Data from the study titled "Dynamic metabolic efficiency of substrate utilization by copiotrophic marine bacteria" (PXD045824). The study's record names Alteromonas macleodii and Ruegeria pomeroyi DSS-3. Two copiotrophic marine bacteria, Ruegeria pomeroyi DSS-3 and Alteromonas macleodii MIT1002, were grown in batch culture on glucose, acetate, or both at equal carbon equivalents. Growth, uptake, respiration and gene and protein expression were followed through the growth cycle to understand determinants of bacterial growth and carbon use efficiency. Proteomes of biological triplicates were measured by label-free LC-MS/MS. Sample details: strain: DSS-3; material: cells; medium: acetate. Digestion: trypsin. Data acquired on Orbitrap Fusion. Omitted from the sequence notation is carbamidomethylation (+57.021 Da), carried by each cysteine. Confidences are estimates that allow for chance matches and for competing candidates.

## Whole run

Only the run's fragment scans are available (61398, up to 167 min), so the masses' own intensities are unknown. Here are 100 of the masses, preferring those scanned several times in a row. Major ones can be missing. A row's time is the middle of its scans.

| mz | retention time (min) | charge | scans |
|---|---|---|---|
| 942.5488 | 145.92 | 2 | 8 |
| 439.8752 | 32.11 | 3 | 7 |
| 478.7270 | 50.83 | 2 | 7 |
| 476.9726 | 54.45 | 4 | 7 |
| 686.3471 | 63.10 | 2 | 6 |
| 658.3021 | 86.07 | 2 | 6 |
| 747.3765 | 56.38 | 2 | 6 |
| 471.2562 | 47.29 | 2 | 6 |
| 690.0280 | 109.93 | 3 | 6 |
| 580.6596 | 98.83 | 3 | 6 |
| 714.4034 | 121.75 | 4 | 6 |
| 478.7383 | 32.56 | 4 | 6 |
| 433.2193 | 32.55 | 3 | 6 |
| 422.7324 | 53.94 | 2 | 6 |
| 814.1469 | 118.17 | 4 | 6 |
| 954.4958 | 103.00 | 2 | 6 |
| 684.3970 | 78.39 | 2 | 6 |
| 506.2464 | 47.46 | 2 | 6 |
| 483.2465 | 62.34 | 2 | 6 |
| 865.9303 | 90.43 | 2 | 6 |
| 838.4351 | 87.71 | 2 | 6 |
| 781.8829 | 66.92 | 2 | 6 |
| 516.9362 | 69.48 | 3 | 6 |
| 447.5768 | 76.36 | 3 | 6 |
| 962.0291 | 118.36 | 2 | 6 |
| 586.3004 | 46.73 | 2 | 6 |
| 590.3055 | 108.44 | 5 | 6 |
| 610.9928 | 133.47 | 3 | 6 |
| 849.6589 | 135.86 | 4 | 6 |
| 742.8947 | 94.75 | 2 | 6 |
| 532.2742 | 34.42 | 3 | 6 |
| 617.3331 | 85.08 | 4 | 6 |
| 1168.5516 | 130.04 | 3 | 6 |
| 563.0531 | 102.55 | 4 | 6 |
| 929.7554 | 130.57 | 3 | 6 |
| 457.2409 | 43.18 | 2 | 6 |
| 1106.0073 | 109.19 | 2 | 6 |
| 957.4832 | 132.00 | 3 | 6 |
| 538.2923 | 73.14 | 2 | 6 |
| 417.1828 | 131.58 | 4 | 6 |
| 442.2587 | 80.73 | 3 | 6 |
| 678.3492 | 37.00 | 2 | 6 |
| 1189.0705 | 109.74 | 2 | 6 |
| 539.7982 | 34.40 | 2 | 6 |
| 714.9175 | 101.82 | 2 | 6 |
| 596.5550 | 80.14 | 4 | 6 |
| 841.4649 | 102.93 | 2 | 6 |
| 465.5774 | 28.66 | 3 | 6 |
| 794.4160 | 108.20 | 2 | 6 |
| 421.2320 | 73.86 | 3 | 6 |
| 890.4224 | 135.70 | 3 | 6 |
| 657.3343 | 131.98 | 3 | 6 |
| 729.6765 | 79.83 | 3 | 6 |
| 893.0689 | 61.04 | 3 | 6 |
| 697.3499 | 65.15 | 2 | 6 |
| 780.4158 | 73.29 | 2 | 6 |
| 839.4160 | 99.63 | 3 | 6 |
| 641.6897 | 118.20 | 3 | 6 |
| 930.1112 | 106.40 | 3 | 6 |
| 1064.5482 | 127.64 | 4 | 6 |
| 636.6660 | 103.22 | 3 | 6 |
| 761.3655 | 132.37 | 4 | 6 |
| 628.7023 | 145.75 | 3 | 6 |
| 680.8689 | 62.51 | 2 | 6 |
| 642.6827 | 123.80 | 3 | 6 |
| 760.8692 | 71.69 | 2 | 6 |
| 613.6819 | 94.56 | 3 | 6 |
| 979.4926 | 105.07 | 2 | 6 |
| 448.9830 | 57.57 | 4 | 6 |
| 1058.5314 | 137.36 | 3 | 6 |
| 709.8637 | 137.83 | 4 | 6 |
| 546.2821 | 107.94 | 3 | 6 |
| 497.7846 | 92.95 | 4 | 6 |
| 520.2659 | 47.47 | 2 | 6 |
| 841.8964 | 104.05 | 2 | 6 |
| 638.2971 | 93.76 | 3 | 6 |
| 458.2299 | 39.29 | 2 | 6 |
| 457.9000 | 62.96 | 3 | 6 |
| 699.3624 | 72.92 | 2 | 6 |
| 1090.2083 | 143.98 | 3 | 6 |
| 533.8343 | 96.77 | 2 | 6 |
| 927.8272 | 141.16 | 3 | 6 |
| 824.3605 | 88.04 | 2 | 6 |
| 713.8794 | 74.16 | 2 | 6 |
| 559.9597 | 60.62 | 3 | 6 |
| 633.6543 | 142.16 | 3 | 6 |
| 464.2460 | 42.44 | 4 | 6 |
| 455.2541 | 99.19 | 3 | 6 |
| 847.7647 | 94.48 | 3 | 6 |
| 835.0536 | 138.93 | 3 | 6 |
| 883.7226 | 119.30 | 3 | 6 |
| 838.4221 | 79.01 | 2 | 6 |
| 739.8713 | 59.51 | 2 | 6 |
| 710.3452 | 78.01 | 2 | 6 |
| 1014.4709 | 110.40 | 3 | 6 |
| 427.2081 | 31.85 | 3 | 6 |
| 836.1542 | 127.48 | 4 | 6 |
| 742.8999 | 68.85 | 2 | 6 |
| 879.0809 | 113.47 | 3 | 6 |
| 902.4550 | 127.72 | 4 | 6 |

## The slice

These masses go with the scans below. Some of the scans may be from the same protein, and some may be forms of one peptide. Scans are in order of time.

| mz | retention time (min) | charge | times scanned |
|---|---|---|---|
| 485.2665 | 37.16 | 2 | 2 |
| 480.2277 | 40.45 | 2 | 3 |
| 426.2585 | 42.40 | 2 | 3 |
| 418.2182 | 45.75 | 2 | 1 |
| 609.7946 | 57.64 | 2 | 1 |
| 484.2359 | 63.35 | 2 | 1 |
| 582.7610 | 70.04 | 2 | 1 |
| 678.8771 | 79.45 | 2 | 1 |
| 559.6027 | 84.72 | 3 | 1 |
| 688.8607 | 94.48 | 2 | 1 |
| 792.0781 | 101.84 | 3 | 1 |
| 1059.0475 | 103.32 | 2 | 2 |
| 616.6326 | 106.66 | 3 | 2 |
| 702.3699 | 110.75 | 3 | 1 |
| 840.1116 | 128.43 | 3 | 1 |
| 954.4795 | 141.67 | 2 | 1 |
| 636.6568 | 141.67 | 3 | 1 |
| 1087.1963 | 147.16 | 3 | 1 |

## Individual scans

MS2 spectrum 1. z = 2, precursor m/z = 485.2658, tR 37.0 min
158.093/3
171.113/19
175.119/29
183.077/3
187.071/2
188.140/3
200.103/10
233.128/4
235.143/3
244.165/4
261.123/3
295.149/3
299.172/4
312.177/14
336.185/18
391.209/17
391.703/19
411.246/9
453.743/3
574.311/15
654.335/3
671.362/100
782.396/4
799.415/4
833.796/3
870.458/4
Annotated peaks: 175.12 is y_1; 312.18 is y_2; 411.25 is y_3; 574.31 is y_4; 671.36 is y_5; 336.19 is y_5^2; 799.42 is y_6; 870.46 is y_7; 171.11 is b_2; 299.17 is b_3; 158.09 is y_1-NH3; 295.15 is y_2-NH3; 654.34 is y_5-NH3; 782.40 is y_6-NH3; 391.70 is y_6-NH3^2; 200.10 is internal-AQ; 233.13 is internal-PY-CO; 261.12 is internal-PY
Best candidate: VAQPYVHR
Assignment confidence: very strong
Lower-ranked matches: none in contention

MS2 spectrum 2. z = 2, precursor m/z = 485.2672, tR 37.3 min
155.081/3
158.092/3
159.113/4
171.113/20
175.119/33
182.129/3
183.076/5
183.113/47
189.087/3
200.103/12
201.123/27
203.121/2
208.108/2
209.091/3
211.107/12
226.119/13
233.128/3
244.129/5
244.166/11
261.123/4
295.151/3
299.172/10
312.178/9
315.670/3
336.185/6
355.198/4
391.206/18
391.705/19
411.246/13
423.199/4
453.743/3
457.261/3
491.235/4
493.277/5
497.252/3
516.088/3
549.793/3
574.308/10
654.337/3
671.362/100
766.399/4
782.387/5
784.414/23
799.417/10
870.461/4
Same precursor as scan 1 and at about the same time. The peaks in common include that scan's y_1, y_2, y_3, y_4, y_5, y_5^2, y_6 and y_7.
Annotated peaks: 175.12 is y_1; 312.18 is y_2; 411.25 is y_3; 574.31 is y_4; 671.36 is y_5; 336.19 is y_5^2; 799.42 is y_6; 870.46 is y_7; 171.11 is b_2; 299.17 is b_3; 158.09 is y_1-NH3; 295.15 is y_2-NH3; 654.34 is y_5-NH3; 782.39 is y_6-NH3; 391.71 is y_6-NH3^2; 200.10 is internal-AQ; 226.12 is internal-QP; 233.13 is internal-PY-CO; 261.12 is internal-PY; 497.25 is internal-PYVH
Best candidate: VAQPYVHR
Assignment confidence: very strong
Lower-ranked matches: none in contention

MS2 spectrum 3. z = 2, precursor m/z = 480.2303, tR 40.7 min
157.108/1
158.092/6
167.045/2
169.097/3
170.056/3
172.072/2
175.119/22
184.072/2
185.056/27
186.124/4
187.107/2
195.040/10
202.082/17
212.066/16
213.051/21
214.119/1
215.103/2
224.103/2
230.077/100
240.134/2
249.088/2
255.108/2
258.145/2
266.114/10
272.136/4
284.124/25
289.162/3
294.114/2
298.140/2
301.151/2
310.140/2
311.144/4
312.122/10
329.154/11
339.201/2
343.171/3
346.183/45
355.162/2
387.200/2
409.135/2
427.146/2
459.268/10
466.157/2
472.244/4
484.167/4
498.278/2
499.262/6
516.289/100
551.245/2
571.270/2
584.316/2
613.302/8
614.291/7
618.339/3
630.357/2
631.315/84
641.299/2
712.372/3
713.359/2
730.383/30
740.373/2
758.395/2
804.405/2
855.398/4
Annotated peaks: 175.12 is y_1; 289.16 is y_2; 346.18 is y_3; 459.27 is y_4; 516.29 is y_5; 631.32 is y_6; 730.38 is y_7; 230.08 is b_2; 157.11 is y_1-H2O; 158.09 is y_1-NH3; 272.14 is y_2-NH3; 329.15 is y_3-NH3; 499.26 is y_5-NH3; 613.30 is y_6-H2O; 614.29 is y_6-NH3; 712.37 is y_7-H2O; 713.36 is y_7-NH3; 212.07 is b_2-H2O; 213.05 is b_2-NH3; 312.12 is b_3-NH3; 427.15 is b_4-NH3; 484.17 is b_5-NH3; 202.08 is a_2; 301.15 is a_3; 172.07 is internal-GN; 186.12 is internal-NV-CO; 187.11 is internal-VD-CO; 214.12 is internal-NV; 215.10 is internal-VD
Best candidate: DNVDGIGNR
Assignment confidence: very strong
Lower-ranked matches: none in contention

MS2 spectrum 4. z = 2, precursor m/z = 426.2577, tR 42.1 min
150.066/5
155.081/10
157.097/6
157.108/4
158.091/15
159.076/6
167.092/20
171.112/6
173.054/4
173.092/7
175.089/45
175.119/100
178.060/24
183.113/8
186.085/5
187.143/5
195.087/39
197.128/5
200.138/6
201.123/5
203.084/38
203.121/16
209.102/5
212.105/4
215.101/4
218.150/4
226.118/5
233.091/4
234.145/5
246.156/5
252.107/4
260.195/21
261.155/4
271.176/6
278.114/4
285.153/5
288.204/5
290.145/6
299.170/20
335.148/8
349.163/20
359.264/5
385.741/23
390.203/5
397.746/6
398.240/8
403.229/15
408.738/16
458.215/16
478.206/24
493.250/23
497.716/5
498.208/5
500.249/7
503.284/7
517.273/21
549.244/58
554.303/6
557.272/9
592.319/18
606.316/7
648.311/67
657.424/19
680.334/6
Annotated peaks: 260.20 is y_2; 359.26 is y_3; 657.42 is y_7; 397.75 is y_8^2; 195.09 is b_2; 252.11 is b_3; 493.25 is b_6; 592.32 is b_7; 167.09 is a_2
Best candidate: GHGGALVLK
Assignment confidence: very strong
Lower-ranked matches: none in contention

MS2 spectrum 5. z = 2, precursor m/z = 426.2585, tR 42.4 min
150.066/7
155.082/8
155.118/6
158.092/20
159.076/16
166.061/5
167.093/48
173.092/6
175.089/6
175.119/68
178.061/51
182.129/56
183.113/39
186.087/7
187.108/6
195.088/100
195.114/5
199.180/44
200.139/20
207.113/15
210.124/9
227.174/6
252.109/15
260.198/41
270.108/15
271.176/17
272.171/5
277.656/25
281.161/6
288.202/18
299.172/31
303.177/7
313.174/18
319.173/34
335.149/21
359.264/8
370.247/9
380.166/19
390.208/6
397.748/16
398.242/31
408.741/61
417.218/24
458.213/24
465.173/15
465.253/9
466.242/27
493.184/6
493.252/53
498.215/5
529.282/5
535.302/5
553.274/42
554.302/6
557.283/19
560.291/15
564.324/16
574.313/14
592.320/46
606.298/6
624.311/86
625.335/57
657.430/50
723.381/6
Same precursor as scan 4 and at about the same time. Shared peaks include that scan's b_2, b_3, b_6, b_7, y_2, y_3, y_7 and y_8^2.
Annotated peaks: 260.20 is y_2; 359.26 is y_3; 657.43 is y_7; 397.75 is y_8^2; 195.09 is b_2; 252.11 is b_3; 380.17 is b_5; 493.25 is b_6; 592.32 is b_7; 574.31 is b_7-H2O; 167.09 is a_2; 465.25 is a_6; 564.32 is a_7; 186.09 is internal-GGA; 299.17 is internal-GGAL
Best candidate: GHGGALVLK
Assignment confidence: very strong
Lower-ranked matches: none in contention

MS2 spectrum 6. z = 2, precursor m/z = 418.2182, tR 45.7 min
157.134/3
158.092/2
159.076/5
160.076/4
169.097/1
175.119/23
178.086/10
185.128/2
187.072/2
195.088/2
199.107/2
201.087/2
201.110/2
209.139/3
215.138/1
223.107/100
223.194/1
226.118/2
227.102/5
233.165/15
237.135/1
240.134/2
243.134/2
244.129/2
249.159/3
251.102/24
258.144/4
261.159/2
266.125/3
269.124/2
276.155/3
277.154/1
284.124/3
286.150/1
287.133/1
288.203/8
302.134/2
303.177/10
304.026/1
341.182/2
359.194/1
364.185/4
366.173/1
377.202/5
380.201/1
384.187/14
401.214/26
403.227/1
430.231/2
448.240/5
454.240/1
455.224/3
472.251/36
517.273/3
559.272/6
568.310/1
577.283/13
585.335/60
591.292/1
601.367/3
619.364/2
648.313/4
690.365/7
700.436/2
Annotated peaks: 175.12 is y_1; 401.21 is y_3; 472.25 is y_4; 585.34 is y_5; 251.10 is b_2; 364.19 is b_3; 158.09 is y_1-NH3; 286.15 is y_2-H2O; 287.13 is y_2-NH3; 384.19 is y_3-NH3; 454.24 is y_4-H2O; 455.22 is y_4-NH3; 568.31 is y_5-NH3; 223.11 is a_2; 157.13 is internal-LA-CO; 169.10 is internal-AP; 185.13 is internal-LA; 199.11 is internal-PE-CO; 227.10 is internal-PE; 249.16 is internal-YL-CO; 277.15 is internal-YL
Best candidate: SYLAPER
Assignment confidence: very strong
Lower-ranked matches: none in contention

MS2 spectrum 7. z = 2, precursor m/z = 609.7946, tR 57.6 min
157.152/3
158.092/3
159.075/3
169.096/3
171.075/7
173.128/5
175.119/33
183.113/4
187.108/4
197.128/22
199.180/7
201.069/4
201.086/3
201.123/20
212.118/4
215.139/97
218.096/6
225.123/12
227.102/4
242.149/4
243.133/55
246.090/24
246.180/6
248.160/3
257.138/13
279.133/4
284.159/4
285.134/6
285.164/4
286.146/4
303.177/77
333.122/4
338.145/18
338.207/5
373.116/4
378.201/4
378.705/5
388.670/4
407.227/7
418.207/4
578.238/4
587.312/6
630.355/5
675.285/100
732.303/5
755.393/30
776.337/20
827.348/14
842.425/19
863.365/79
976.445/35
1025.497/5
Annotated peaks: 175.12 is y_1; 303.18 is y_2; 418.21 is y_3; 578.24 is y_4; 675.29 is y_5; 338.15 is y_5^2; 776.34 is y_6; 388.67 is y_6^2; 863.37 is y_7; 976.45 is y_8; 243.13 is b_2; 158.09 is y_1-NH3; 285.16 is y_2-H2O; 286.15 is y_2-NH3; 225.12 is b_2-H2O; 338.21 is b_3-H2O; 215.14 is a_2; 173.13 is internal-LS-CO; 183.11 is internal-LS-H2O; 201.12 is internal-LS; 373.12 is internal-PCD
Best candidate: ELLSTPCDQR
Assignment confidence: very strong
Lower-ranked matches: none in contention

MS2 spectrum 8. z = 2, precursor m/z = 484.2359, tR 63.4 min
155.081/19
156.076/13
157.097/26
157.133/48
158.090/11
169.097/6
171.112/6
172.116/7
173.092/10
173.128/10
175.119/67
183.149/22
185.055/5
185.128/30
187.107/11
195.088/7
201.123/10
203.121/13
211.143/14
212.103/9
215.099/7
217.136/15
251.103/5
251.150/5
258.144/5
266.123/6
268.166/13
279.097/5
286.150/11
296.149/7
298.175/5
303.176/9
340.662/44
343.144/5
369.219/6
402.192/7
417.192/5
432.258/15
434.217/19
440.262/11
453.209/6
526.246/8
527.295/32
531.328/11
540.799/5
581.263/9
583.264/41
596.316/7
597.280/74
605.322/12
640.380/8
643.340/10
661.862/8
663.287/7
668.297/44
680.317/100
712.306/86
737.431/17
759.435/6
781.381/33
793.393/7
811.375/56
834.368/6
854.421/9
Annotated peaks: 175.12 is y_1; 303.18 is y_2; 434.22 is y_3; 597.28 is y_4; 712.31 is y_5; 811.38 is y_6; 157.10 is b_2; 158.09 is y_1-NH3; 286.15 is y_2-NH3; 417.19 is y_3-NH3
Best candidate: GVVDYMQR
Assignment confidence: very strong
Lower-ranked matches: none in contention

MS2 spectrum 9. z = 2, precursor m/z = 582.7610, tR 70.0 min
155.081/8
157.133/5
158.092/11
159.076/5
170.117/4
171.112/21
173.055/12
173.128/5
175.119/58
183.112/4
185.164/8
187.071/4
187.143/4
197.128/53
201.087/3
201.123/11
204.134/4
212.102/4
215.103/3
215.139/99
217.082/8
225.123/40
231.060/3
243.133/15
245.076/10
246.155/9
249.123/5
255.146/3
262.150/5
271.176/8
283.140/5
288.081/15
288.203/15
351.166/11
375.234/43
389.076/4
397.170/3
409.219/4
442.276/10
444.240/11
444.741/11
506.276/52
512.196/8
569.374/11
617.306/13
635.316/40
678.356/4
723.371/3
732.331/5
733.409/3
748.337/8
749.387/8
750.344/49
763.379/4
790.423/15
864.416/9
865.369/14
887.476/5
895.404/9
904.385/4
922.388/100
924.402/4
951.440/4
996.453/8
Annotated peaks: 175.12 is y_1; 288.20 is y_2; 375.23 is y_3; 506.28 is y_4; 635.32 is y_5; 750.34 is y_6; 865.37 is y_7; 922.39 is y_8; 243.13 is b_2; 158.09 is y_1-NH3; 271.18 is y_2-NH3; 617.31 is y_5-H2O; 732.33 is y_6-H2O; 904.39 is y_8-H2O; 225.12 is b_2-H2O; 397.17 is b_4-H2O; 512.20 is b_5-H2O; 215.14 is a_2; 171.11 is internal-LG; 173.06 is internal-GD; 173.13 is internal-SL-CO; 183.11 is internal-SL-H2O; 201.12 is internal-SL; 217.08 is internal-DE-CO; 231.06 is internal-DD; 245.08 is internal-DE; 288.08 is internal-GDD
Best candidate: ELGDDEMSLR
Assignment confidence: very strong
Lower-ranked matches: none in contention

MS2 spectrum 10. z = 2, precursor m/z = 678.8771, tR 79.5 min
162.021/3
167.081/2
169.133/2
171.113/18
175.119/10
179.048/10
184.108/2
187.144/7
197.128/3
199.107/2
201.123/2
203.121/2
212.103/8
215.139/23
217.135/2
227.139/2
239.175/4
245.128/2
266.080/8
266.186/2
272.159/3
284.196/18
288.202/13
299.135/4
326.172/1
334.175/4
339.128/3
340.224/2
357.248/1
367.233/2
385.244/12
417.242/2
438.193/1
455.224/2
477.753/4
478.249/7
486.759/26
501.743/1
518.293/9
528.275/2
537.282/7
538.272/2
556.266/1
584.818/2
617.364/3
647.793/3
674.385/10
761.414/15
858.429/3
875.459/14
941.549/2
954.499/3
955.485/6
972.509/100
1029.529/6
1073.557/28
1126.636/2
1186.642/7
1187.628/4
Annotated peaks: 175.12 is y_1; 288.20 is y_2; 417.24 is y_3; 518.29 is y_4; 617.36 is y_5; 674.39 is y_6; 761.41 is y_7; 875.46 is y_8; 972.51 is y_9; 486.76 is y_9^2; 1073.56 is y_10; 537.28 is y_10^2; 1186.64 is y_11; 171.11 is b_2; 284.20 is b_3; 385.24 is b_4; 858.43 is y_8-NH3; 954.50 is y_9-H2O; 955.49 is y_9-NH3; 477.75 is y_9-H2O^2; 478.25 is y_9-NH3^2; 528.28 is y_10-H2O^2; 584.82 is y_11-H2O^2; 266.19 is b_3-H2O; 367.23 is b_4-H2O; 357.25 is a_4; 184.11 is internal-PN-CO; 187.14 is internal-IT-CO; 197.13 is internal-IT-H2O; 199.11 is internal-TP; 201.12 is internal-VT; 212.10 is internal-PN; 215.14 is internal-IT; 299.14 is internal-PNS; 455.22 is internal-PNSGV
Best candidate: GIITPNSGVTELR
Assignment confidence: very strong
Lower-ranked matches: none in contention

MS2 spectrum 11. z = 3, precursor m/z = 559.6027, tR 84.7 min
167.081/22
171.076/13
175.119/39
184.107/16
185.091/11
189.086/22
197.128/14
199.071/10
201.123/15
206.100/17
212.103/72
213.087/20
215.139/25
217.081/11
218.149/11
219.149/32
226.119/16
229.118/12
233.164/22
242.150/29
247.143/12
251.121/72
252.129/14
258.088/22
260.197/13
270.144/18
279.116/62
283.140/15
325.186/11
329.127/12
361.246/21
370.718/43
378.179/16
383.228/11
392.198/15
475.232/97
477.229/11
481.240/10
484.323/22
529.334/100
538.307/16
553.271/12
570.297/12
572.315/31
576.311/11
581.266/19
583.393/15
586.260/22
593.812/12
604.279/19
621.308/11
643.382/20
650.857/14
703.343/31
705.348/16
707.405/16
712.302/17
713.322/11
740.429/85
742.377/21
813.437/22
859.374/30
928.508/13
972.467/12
Annotated peaks: 218.15 is y_2; 378.18 is y_3; 475.23 is y_4; 604.28 is y_5; 703.34 is y_6; 581.27 is b_6; 712.30 is b_7; 859.37 is b_8; 972.47 is b_9; 201.12 is y_2-NH3; 586.26 is y_5-H2O; 553.27 is a_6
Best candidate: GAESHVMFIVEPCAK with an M+2 precursor
Assignment confidence: very strong
Lower-ranked matches: none in contention

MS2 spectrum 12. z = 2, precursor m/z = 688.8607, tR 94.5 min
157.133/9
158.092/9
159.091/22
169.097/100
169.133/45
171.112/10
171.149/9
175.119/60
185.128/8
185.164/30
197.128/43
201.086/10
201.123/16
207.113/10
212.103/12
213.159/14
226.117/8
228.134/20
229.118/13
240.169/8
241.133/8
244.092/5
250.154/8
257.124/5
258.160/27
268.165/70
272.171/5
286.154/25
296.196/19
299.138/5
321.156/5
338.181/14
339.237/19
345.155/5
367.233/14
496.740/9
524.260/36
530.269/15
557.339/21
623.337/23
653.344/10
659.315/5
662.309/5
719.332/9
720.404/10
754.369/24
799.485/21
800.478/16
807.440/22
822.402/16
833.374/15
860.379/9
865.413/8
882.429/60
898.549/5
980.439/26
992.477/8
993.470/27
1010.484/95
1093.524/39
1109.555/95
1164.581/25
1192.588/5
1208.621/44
Annotated peaks: 175.12 is y_1; 338.18 is y_2; 524.26 is y_3; 754.37 is y_5; 882.43 is y_6; 1010.48 is y_7; 1109.56 is y_8; 1208.62 is y_9; 653.34 is y_10^2; 169.10 is b_2; 268.17 is b_3; 367.23 is b_4; 158.09 is y_1-NH3; 321.16 is y_2-NH3; 250.15 is b_3-H2O; 240.17 is a_3; 339.24 is a_4; 169.13 is internal-PV-CO; 197.13 is internal-PV; 228.13 is internal-VQ; 257.12 is internal-QQ; 296.20 is internal-PVV; 159.09 is immonium W
Best candidate: APVVQQMVWYR
Assignment confidence: very strong
Lower-ranked matches: none in contention
Probably mixed in: WVIFNGEAEASR (2+, m/z 689.84): 286.15 is b_2; 662.31 is y_6; 719.33 is y_7; 833.37 is y_8; 980.44 is y_9; 1093.52 is y_10; 1192.59 is y_11

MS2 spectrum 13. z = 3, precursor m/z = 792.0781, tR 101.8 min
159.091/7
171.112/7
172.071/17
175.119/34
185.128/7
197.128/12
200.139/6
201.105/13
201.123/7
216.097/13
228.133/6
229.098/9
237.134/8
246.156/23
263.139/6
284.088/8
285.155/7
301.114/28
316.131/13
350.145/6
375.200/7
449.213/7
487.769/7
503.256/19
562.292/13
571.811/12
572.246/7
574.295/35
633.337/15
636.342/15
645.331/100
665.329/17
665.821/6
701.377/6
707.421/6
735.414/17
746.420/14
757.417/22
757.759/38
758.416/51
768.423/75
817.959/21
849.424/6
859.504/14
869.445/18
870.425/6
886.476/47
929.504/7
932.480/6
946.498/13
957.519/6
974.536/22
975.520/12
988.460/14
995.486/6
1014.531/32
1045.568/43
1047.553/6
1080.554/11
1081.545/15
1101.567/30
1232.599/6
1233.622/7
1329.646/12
Annotated peaks: 175.12 is y_1; 246.16 is y_2; 375.20 is y_3; 503.26 is y_4; 574.30 is y_5; 645.33 is y_6; 758.42 is y_7; 886.48 is y_8; 957.52 is y_9; 1014.53 is y_10; 1101.57 is y_11; 1232.60 is y_12; 1329.65 is y_13; 665.33 is y_13^2; 197.13 is b_2; 449.21 is b_4; 562.29 is b_5; 633.34 is b_6; 746.42 is b_7; 859.50 is b_8; 974.54 is b_9; 487.77 is b_9^2; 1045.57 is b_10; 571.81 is b_11^2; 869.45 is y_8-NH3; 1080.55 is y_21-H2O^2; 185.13 is internal-IA; 201.11 is internal-PM-CO; 216.10 is internal-SGA; 229.10 is internal-PM; 316.13 is internal-PMS; 350.15 is internal-PDH; 572.25 is internal-PMSGAQ
Best candidate: VPDHIALIDAPMSGAQIAAQEAR
Assignment confidence: very strong
Lower-ranked matches: none in contention

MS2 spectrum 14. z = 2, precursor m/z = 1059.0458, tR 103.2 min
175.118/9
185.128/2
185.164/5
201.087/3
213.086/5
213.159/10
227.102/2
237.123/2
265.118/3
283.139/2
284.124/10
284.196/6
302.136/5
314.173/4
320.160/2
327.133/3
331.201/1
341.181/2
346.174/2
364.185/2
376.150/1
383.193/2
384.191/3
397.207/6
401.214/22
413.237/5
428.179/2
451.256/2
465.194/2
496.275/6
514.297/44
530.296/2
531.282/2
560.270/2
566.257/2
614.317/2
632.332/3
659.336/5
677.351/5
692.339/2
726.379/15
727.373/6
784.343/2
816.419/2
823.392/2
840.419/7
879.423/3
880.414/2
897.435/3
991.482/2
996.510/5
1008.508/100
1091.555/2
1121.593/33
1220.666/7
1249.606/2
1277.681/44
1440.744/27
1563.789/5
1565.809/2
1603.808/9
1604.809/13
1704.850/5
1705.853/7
Annotated peaks: 175.12 is y_1; 401.21 is y_3; 726.38 is y_6; 1008.51 is y_9; 1121.59 is y_10; 1220.67 is y_11; 1440.74 is y_13; 1704.85 is y_15; 213.16 is b_2; 284.20 is b_3; 413.24 is b_4; 514.30 is b_5; 677.35 is b_6; 840.42 is b_7; 897.44 is b_8; 996.51 is b_9; 1277.68 is b_12; 1603.81 is b_15; 384.19 is y_3-NH3; 823.39 is y_7-NH3; 991.48 is y_9-NH3; 496.28 is b_5-H2O; 659.34 is b_6-H2O; 879.42 is b_8-H2O; 185.16 is a_2; 185.13 is internal-LA; 201.09 is internal-AE; 213.09 is internal-PD; 227.10 is internal-PE; 237.12 is internal-TY-CO; 265.12 is internal-TY; 283.14 is internal-PAN; 284.12 is internal-AET-H2O; 302.14 is internal-AET; 314.17 is internal-LAE; 320.16 is internal-YGV; 327.13 is internal-YY; 428.18 is internal-TYY; 465.19 is internal-AETY; 1604.81 is b_15 M+1; 1705.85 is y_15 M+1
Best candidate: VLAETYYGVIPANPDLPER
Assignment confidence: very strong
Lower-ranked matches: none in contention

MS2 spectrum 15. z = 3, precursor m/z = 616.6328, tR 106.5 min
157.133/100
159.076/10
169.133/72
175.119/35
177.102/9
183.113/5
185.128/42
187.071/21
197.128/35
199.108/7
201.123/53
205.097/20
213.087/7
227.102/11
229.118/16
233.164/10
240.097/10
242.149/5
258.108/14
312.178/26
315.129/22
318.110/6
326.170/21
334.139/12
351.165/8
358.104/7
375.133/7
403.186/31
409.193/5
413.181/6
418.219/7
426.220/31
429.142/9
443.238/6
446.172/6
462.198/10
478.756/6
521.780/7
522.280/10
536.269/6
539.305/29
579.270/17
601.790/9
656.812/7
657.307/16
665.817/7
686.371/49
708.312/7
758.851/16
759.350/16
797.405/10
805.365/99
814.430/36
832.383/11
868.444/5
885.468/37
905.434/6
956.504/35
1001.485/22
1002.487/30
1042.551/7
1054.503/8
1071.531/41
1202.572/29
Annotated peaks: 175.12 is y_1; 312.18 is y_2; 426.22 is y_3; 539.31 is y_4; 686.37 is y_5; 814.43 is y_6; 885.47 is y_7; 443.24 is y_7^2; 956.50 is y_8; 478.76 is y_8^2; 1071.53 is y_9; 536.27 is y_9^2; 1202.57 is y_10; 601.79 is y_10^2; 665.82 is y_11^2; 758.85 is y_13^2; 832.38 is y_14^2; 185.13 is b_2; 409.19 is y_3-NH3; 522.28 is y_4-NH3; 797.41 is y_6-NH3; 868.44 is y_7-NH3; 1054.50 is y_9-NH3; 656.81 is y_11-H2O^2; 657.31 is y_11-NH3^2; 759.35 is b_7-H2O; 157.13 is a_2; 159.08 is internal-GE-CO; 177.10 is internal-FG-CO; 187.07 is internal-GE; 205.10 is internal-FG; 240.10 is internal-EQ-H2O; 258.11 is internal-EQ; 315.13 is internal-GEQ; 318.11 is internal-MDA; 334.14 is internal-FGE; 375.13 is internal-QMD; 446.17 is internal-GEQM; 462.20 is internal-FGEQ
Best candidate: ALFGEQMDAAQFLNHR
Assignment confidence: very strong
Lower-ranked matches: none in contention

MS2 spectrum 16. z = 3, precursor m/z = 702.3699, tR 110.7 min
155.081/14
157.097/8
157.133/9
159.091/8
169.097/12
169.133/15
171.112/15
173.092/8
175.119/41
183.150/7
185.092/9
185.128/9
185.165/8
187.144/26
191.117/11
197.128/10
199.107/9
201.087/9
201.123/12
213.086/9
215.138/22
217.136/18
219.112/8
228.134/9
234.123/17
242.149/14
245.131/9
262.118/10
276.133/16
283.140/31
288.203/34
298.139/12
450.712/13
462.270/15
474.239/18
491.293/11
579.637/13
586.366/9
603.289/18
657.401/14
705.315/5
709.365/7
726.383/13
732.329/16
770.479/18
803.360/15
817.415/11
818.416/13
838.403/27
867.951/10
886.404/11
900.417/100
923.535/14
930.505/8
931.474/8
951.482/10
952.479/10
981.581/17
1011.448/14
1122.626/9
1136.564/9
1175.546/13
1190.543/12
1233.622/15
Annotated peaks: 175.12 is y_1; 288.20 is y_2; 838.40 is y_7; 951.48 is y_8; 1136.56 is y_10; 1233.62 is y_11; 931.47 is y_17^2; 242.15 is b_2; 952.48 is y_8 M+1
Best candidate: QLMLSSPIPGQIGQSYDLR with an M+2 precursor
Assignment confidence: strong
Lower-ranked matches: none in contention

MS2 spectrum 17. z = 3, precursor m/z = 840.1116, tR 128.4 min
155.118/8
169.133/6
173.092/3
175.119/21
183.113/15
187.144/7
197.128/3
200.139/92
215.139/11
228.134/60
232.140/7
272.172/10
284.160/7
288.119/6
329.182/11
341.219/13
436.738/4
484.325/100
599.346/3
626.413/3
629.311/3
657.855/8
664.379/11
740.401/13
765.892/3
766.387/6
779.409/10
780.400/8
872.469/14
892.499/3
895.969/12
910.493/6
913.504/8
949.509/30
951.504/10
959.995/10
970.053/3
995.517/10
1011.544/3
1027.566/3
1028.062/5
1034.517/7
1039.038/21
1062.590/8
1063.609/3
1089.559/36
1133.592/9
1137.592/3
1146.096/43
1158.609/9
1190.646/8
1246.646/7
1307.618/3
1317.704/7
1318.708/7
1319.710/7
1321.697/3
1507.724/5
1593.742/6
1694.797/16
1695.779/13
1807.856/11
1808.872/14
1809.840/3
Annotated peaks: 175.12 is y_1; 484.33 is y_4; 599.35 is y_5; 1158.61 is y_10; 657.86 is y_11^2; 765.89 is y_13^2; 960.00 is y_16^2; 995.52 is y_17^2; 1039.04 is y_18^2; 1089.56 is y_19^2; 1146.10 is y_20^2; 228.13 is b_2; 341.22 is b_3; 895.97 is b_16^2; 1137.59 is y_20-NH3^2; 200.14 is a_2; 187.14 is internal-LT-CO; 197.13 is internal-LT-H2O; 215.14 is internal-LT; 766.39 is y_13^2 M+1
Best candidate: NILTSAQLFTDRIETSEDPLVR
Assignment confidence: very strong
Lower-ranked matches: none in contention
Probably mixed in: VQTPGGSVANTIAGAGALGLDTAFIGR (3+, m/z 838.78): 232.14 is y_2; 329.18 is b_3; 664.38 is y_6; 779.41 is y_7; 949.51 is y_9; 1062.59 is y_10; 1190.65 is y_12; 1318.71 is y_14

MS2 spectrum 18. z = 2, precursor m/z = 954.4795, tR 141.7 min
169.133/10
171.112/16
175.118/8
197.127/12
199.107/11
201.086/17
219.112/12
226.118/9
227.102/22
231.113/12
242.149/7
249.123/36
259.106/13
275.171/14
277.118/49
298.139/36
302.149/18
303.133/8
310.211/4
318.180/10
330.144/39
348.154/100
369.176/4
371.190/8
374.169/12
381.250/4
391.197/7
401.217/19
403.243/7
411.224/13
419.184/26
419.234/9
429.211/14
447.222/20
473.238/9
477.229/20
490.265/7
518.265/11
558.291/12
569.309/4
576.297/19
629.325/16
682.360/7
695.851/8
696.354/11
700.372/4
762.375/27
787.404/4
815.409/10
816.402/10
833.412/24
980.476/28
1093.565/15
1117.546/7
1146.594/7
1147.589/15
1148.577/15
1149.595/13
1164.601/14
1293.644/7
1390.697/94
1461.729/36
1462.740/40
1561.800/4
Annotated peaks: 275.17 is y_3; 477.23 is y_5; 576.30 is y_6; 762.38 is y_7; 833.41 is y_8; 980.48 is y_9; 1093.57 is y_10; 1164.60 is y_11; 1293.64 is y_12; 1390.70 is y_13; 695.85 is y_13^2; 1461.73 is y_14; 277.12 is b_2; 348.15 is b_3; 447.22 is b_4; 518.27 is b_5; 558.29 is y_6-H2O; 259.11 is b_2-H2O; 330.14 is b_3-H2O; 429.21 is b_4-H2O; 249.12 is a_2; 490.27 is a_5; 171.11 is internal-AV; 199.11 is internal-PE-CO; 201.09 is internal-EA; 219.11 is internal-FA; 227.10 is internal-PE; 242.15 is internal-AVA; 298.14 is internal-APE; 318.18 is internal-FAV; 369.18 is internal-APEA; 411.22 is internal-PEAL; 629.33 is internal-PEALFA; 696.35 is y_13^2 M+1; 1462.74 is y_14 M+1
Best candidate: EFAVAPEALFAWVSDGAK
Assignment confidence: very strong
Lower-ranked matches: none in contention

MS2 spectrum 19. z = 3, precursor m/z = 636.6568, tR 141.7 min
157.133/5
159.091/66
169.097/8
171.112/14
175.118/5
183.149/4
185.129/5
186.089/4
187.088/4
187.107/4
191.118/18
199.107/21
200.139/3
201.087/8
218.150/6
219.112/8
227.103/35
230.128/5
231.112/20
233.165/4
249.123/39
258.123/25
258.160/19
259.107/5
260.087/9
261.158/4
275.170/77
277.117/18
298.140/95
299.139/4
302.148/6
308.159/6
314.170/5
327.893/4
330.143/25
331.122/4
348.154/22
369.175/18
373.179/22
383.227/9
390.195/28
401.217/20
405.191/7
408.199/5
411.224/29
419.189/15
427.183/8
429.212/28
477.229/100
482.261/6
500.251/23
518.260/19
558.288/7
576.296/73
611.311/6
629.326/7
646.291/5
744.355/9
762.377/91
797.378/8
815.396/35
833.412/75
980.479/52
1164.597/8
Same neutral mass as scan 18, in a different charge state and at about the same time. Recurring here: that scan's b_5, y_3, y_5, y_6, y_7, y_8, y_9 and y_11.
Annotated peaks: 218.15 is y_2; 275.17 is y_3; 390.20 is y_4; 477.23 is y_5; 576.30 is y_6; 762.38 is y_7; 833.41 is y_8; 980.48 is y_9; 1164.60 is y_11; 277.12 is b_2; 348.15 is b_3; 518.26 is b_5; 744.36 is b_7; 815.40 is b_8; 200.14 is y_2-H2O; 187.09 is y_4-NH3^2; 558.29 is y_6-H2O; 259.11 is b_2-H2O; 330.14 is b_3-H2O; 429.21 is b_4-H2O; 500.25 is b_5-H2O; 797.38 is b_8-H2O; 249.12 is a_2; 157.13 is internal-AL-CO; 169.10 is internal-AP; 171.11 is internal-AV; 185.13 is internal-AL; 187.11 is internal-VS; 191.12 is internal-FA-CO; 199.11 is internal-PE-CO; 201.09 is internal-EA; 219.11 is internal-FA; 227.10 is internal-PE; 230.13 is internal-AW-CO; 233.17 is internal-LF-CO; 258.12 is internal-AW; 260.09 is internal-SDG; 261.16 is internal-LF; 298.14 is internal-APE; 314.17 is internal-EAL; 331.12 is internal-SDGA; 369.18 is internal-APEA; 405.19 is internal-FAW; 411.22 is internal-PEAL; 629.33 is internal-PEALFA; 159.09 is immonium W
Best candidate: EFAVAPEALFAWVSDGAK
Assignment confidence: very strong
Lower-ranked matches: none in contention

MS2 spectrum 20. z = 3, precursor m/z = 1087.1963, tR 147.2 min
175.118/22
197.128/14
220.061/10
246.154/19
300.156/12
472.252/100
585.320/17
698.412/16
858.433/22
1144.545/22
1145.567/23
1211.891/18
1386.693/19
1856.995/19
Annotated peaks: 175.12 is y_1; 246.15 is y_2; 472.25 is y_4; 858.43 is y_8; 1144.55 is y_11; 1386.69 is y_13; 300.16 is b_3; 585.32 is b_6; 698.41 is b_7
Best candidate: ADLLTAIADEIDACGGAITEIGTQESGLPEAR with an M+2 precursor
Assignment confidence: strong
Lower-ranked matches: none in contention

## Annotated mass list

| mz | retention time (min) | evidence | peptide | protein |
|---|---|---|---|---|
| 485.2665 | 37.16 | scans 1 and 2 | VAQPYVHR | Peptidase, M16 family (Q5LN41) |
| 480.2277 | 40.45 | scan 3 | DNVDGIGNR | Peptidase, M16 family (Q5LN41) |
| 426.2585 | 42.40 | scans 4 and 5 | GHGGALVLK | histidine kinase (Q5LW02) |
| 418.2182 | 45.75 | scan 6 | SYLAPER | Peptidase, M16 family (Q5LN41) |
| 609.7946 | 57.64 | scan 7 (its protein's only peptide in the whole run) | ELLSTPCDQR | Aldehyde dehydrogenase family protein (Q5LKW9) (rests on one peptide) |
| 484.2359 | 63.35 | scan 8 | GVVDYMQR | histidine kinase (Q5LW02) |
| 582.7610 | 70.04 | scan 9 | ELGDDEMSLR | Aha1 domain protein (Q5LN61) |
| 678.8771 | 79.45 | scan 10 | GIITPNSGVTELR | histidine kinase (Q5LW02) |
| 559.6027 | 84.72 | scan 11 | GAESHVMFIVEPCAK with an M+2 precursor | Aha1 domain protein (Q5LN61) |
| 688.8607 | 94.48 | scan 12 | APVVQQMVWYR | Peptidase, M16 family (Q5LN41) |
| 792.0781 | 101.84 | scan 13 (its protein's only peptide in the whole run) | VPDHIALIDAPMSGAQIAAQEAR | mmsB-2 (rests on one peptide) |
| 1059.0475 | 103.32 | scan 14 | VLAETYYGVIPANPDLPER | Peptidase, M16 family (Q5LN41) |
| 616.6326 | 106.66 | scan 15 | ALFGEQMDAAQFLNHR | Peptidase, M16 family (Q5LN41) |
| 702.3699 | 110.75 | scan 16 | QLMLSSPIPGQIGQSYDLR with an M+2 precursor | histidine kinase (Q5LW02) |
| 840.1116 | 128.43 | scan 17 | NILTSAQLFTDRIETSEDPLVR | histidine kinase (Q5LW02) |
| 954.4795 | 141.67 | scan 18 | EFAVAPEALFAWVSDGAK | Aha1 domain protein (Q5LN61) |
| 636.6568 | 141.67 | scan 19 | EFAVAPEALFAWVSDGAK | Aha1 domain protein (Q5LN61) |
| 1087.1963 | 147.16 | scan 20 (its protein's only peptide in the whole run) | ADLLTAIADEIDACGGAITEIGTQESGLPEAR with an M+2 precursor | Aldehyde dehydrogenase family protein (Q5LKW9) (rests on one peptide) |

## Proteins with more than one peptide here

- Scans 1, 2, 3, 6, 12, 14 and 15: 6 peptides of Peptidase, M16 family (SPO3371, Q5LN41). These scans cover residues 48-58, 164-179, 227-245, 266-280 and 386-394 of its 449 residues.
- Scans 4, 5, 8, 10, 16 and 17: 5 peptides of histidine kinase (SPO0541, Q5LW02). These scans cover residues 83-101, 187-194, 204-216, 255-276 and 433-441 of its 461 residues.
- Scans 7 and 20: 2 peptides of Aldehyde dehydrogenase family protein (SPOA0260, Q5LKW9). These scans cover residues 64-95 and 356-365 of its 502 residues.
- Scans 9, 11, 18 and 19: 3 peptides of Aha1 domain protein (SPO3351, Q5LN61). These scans cover residues 9-26, 94-108 and 118-127 of its 144 residues.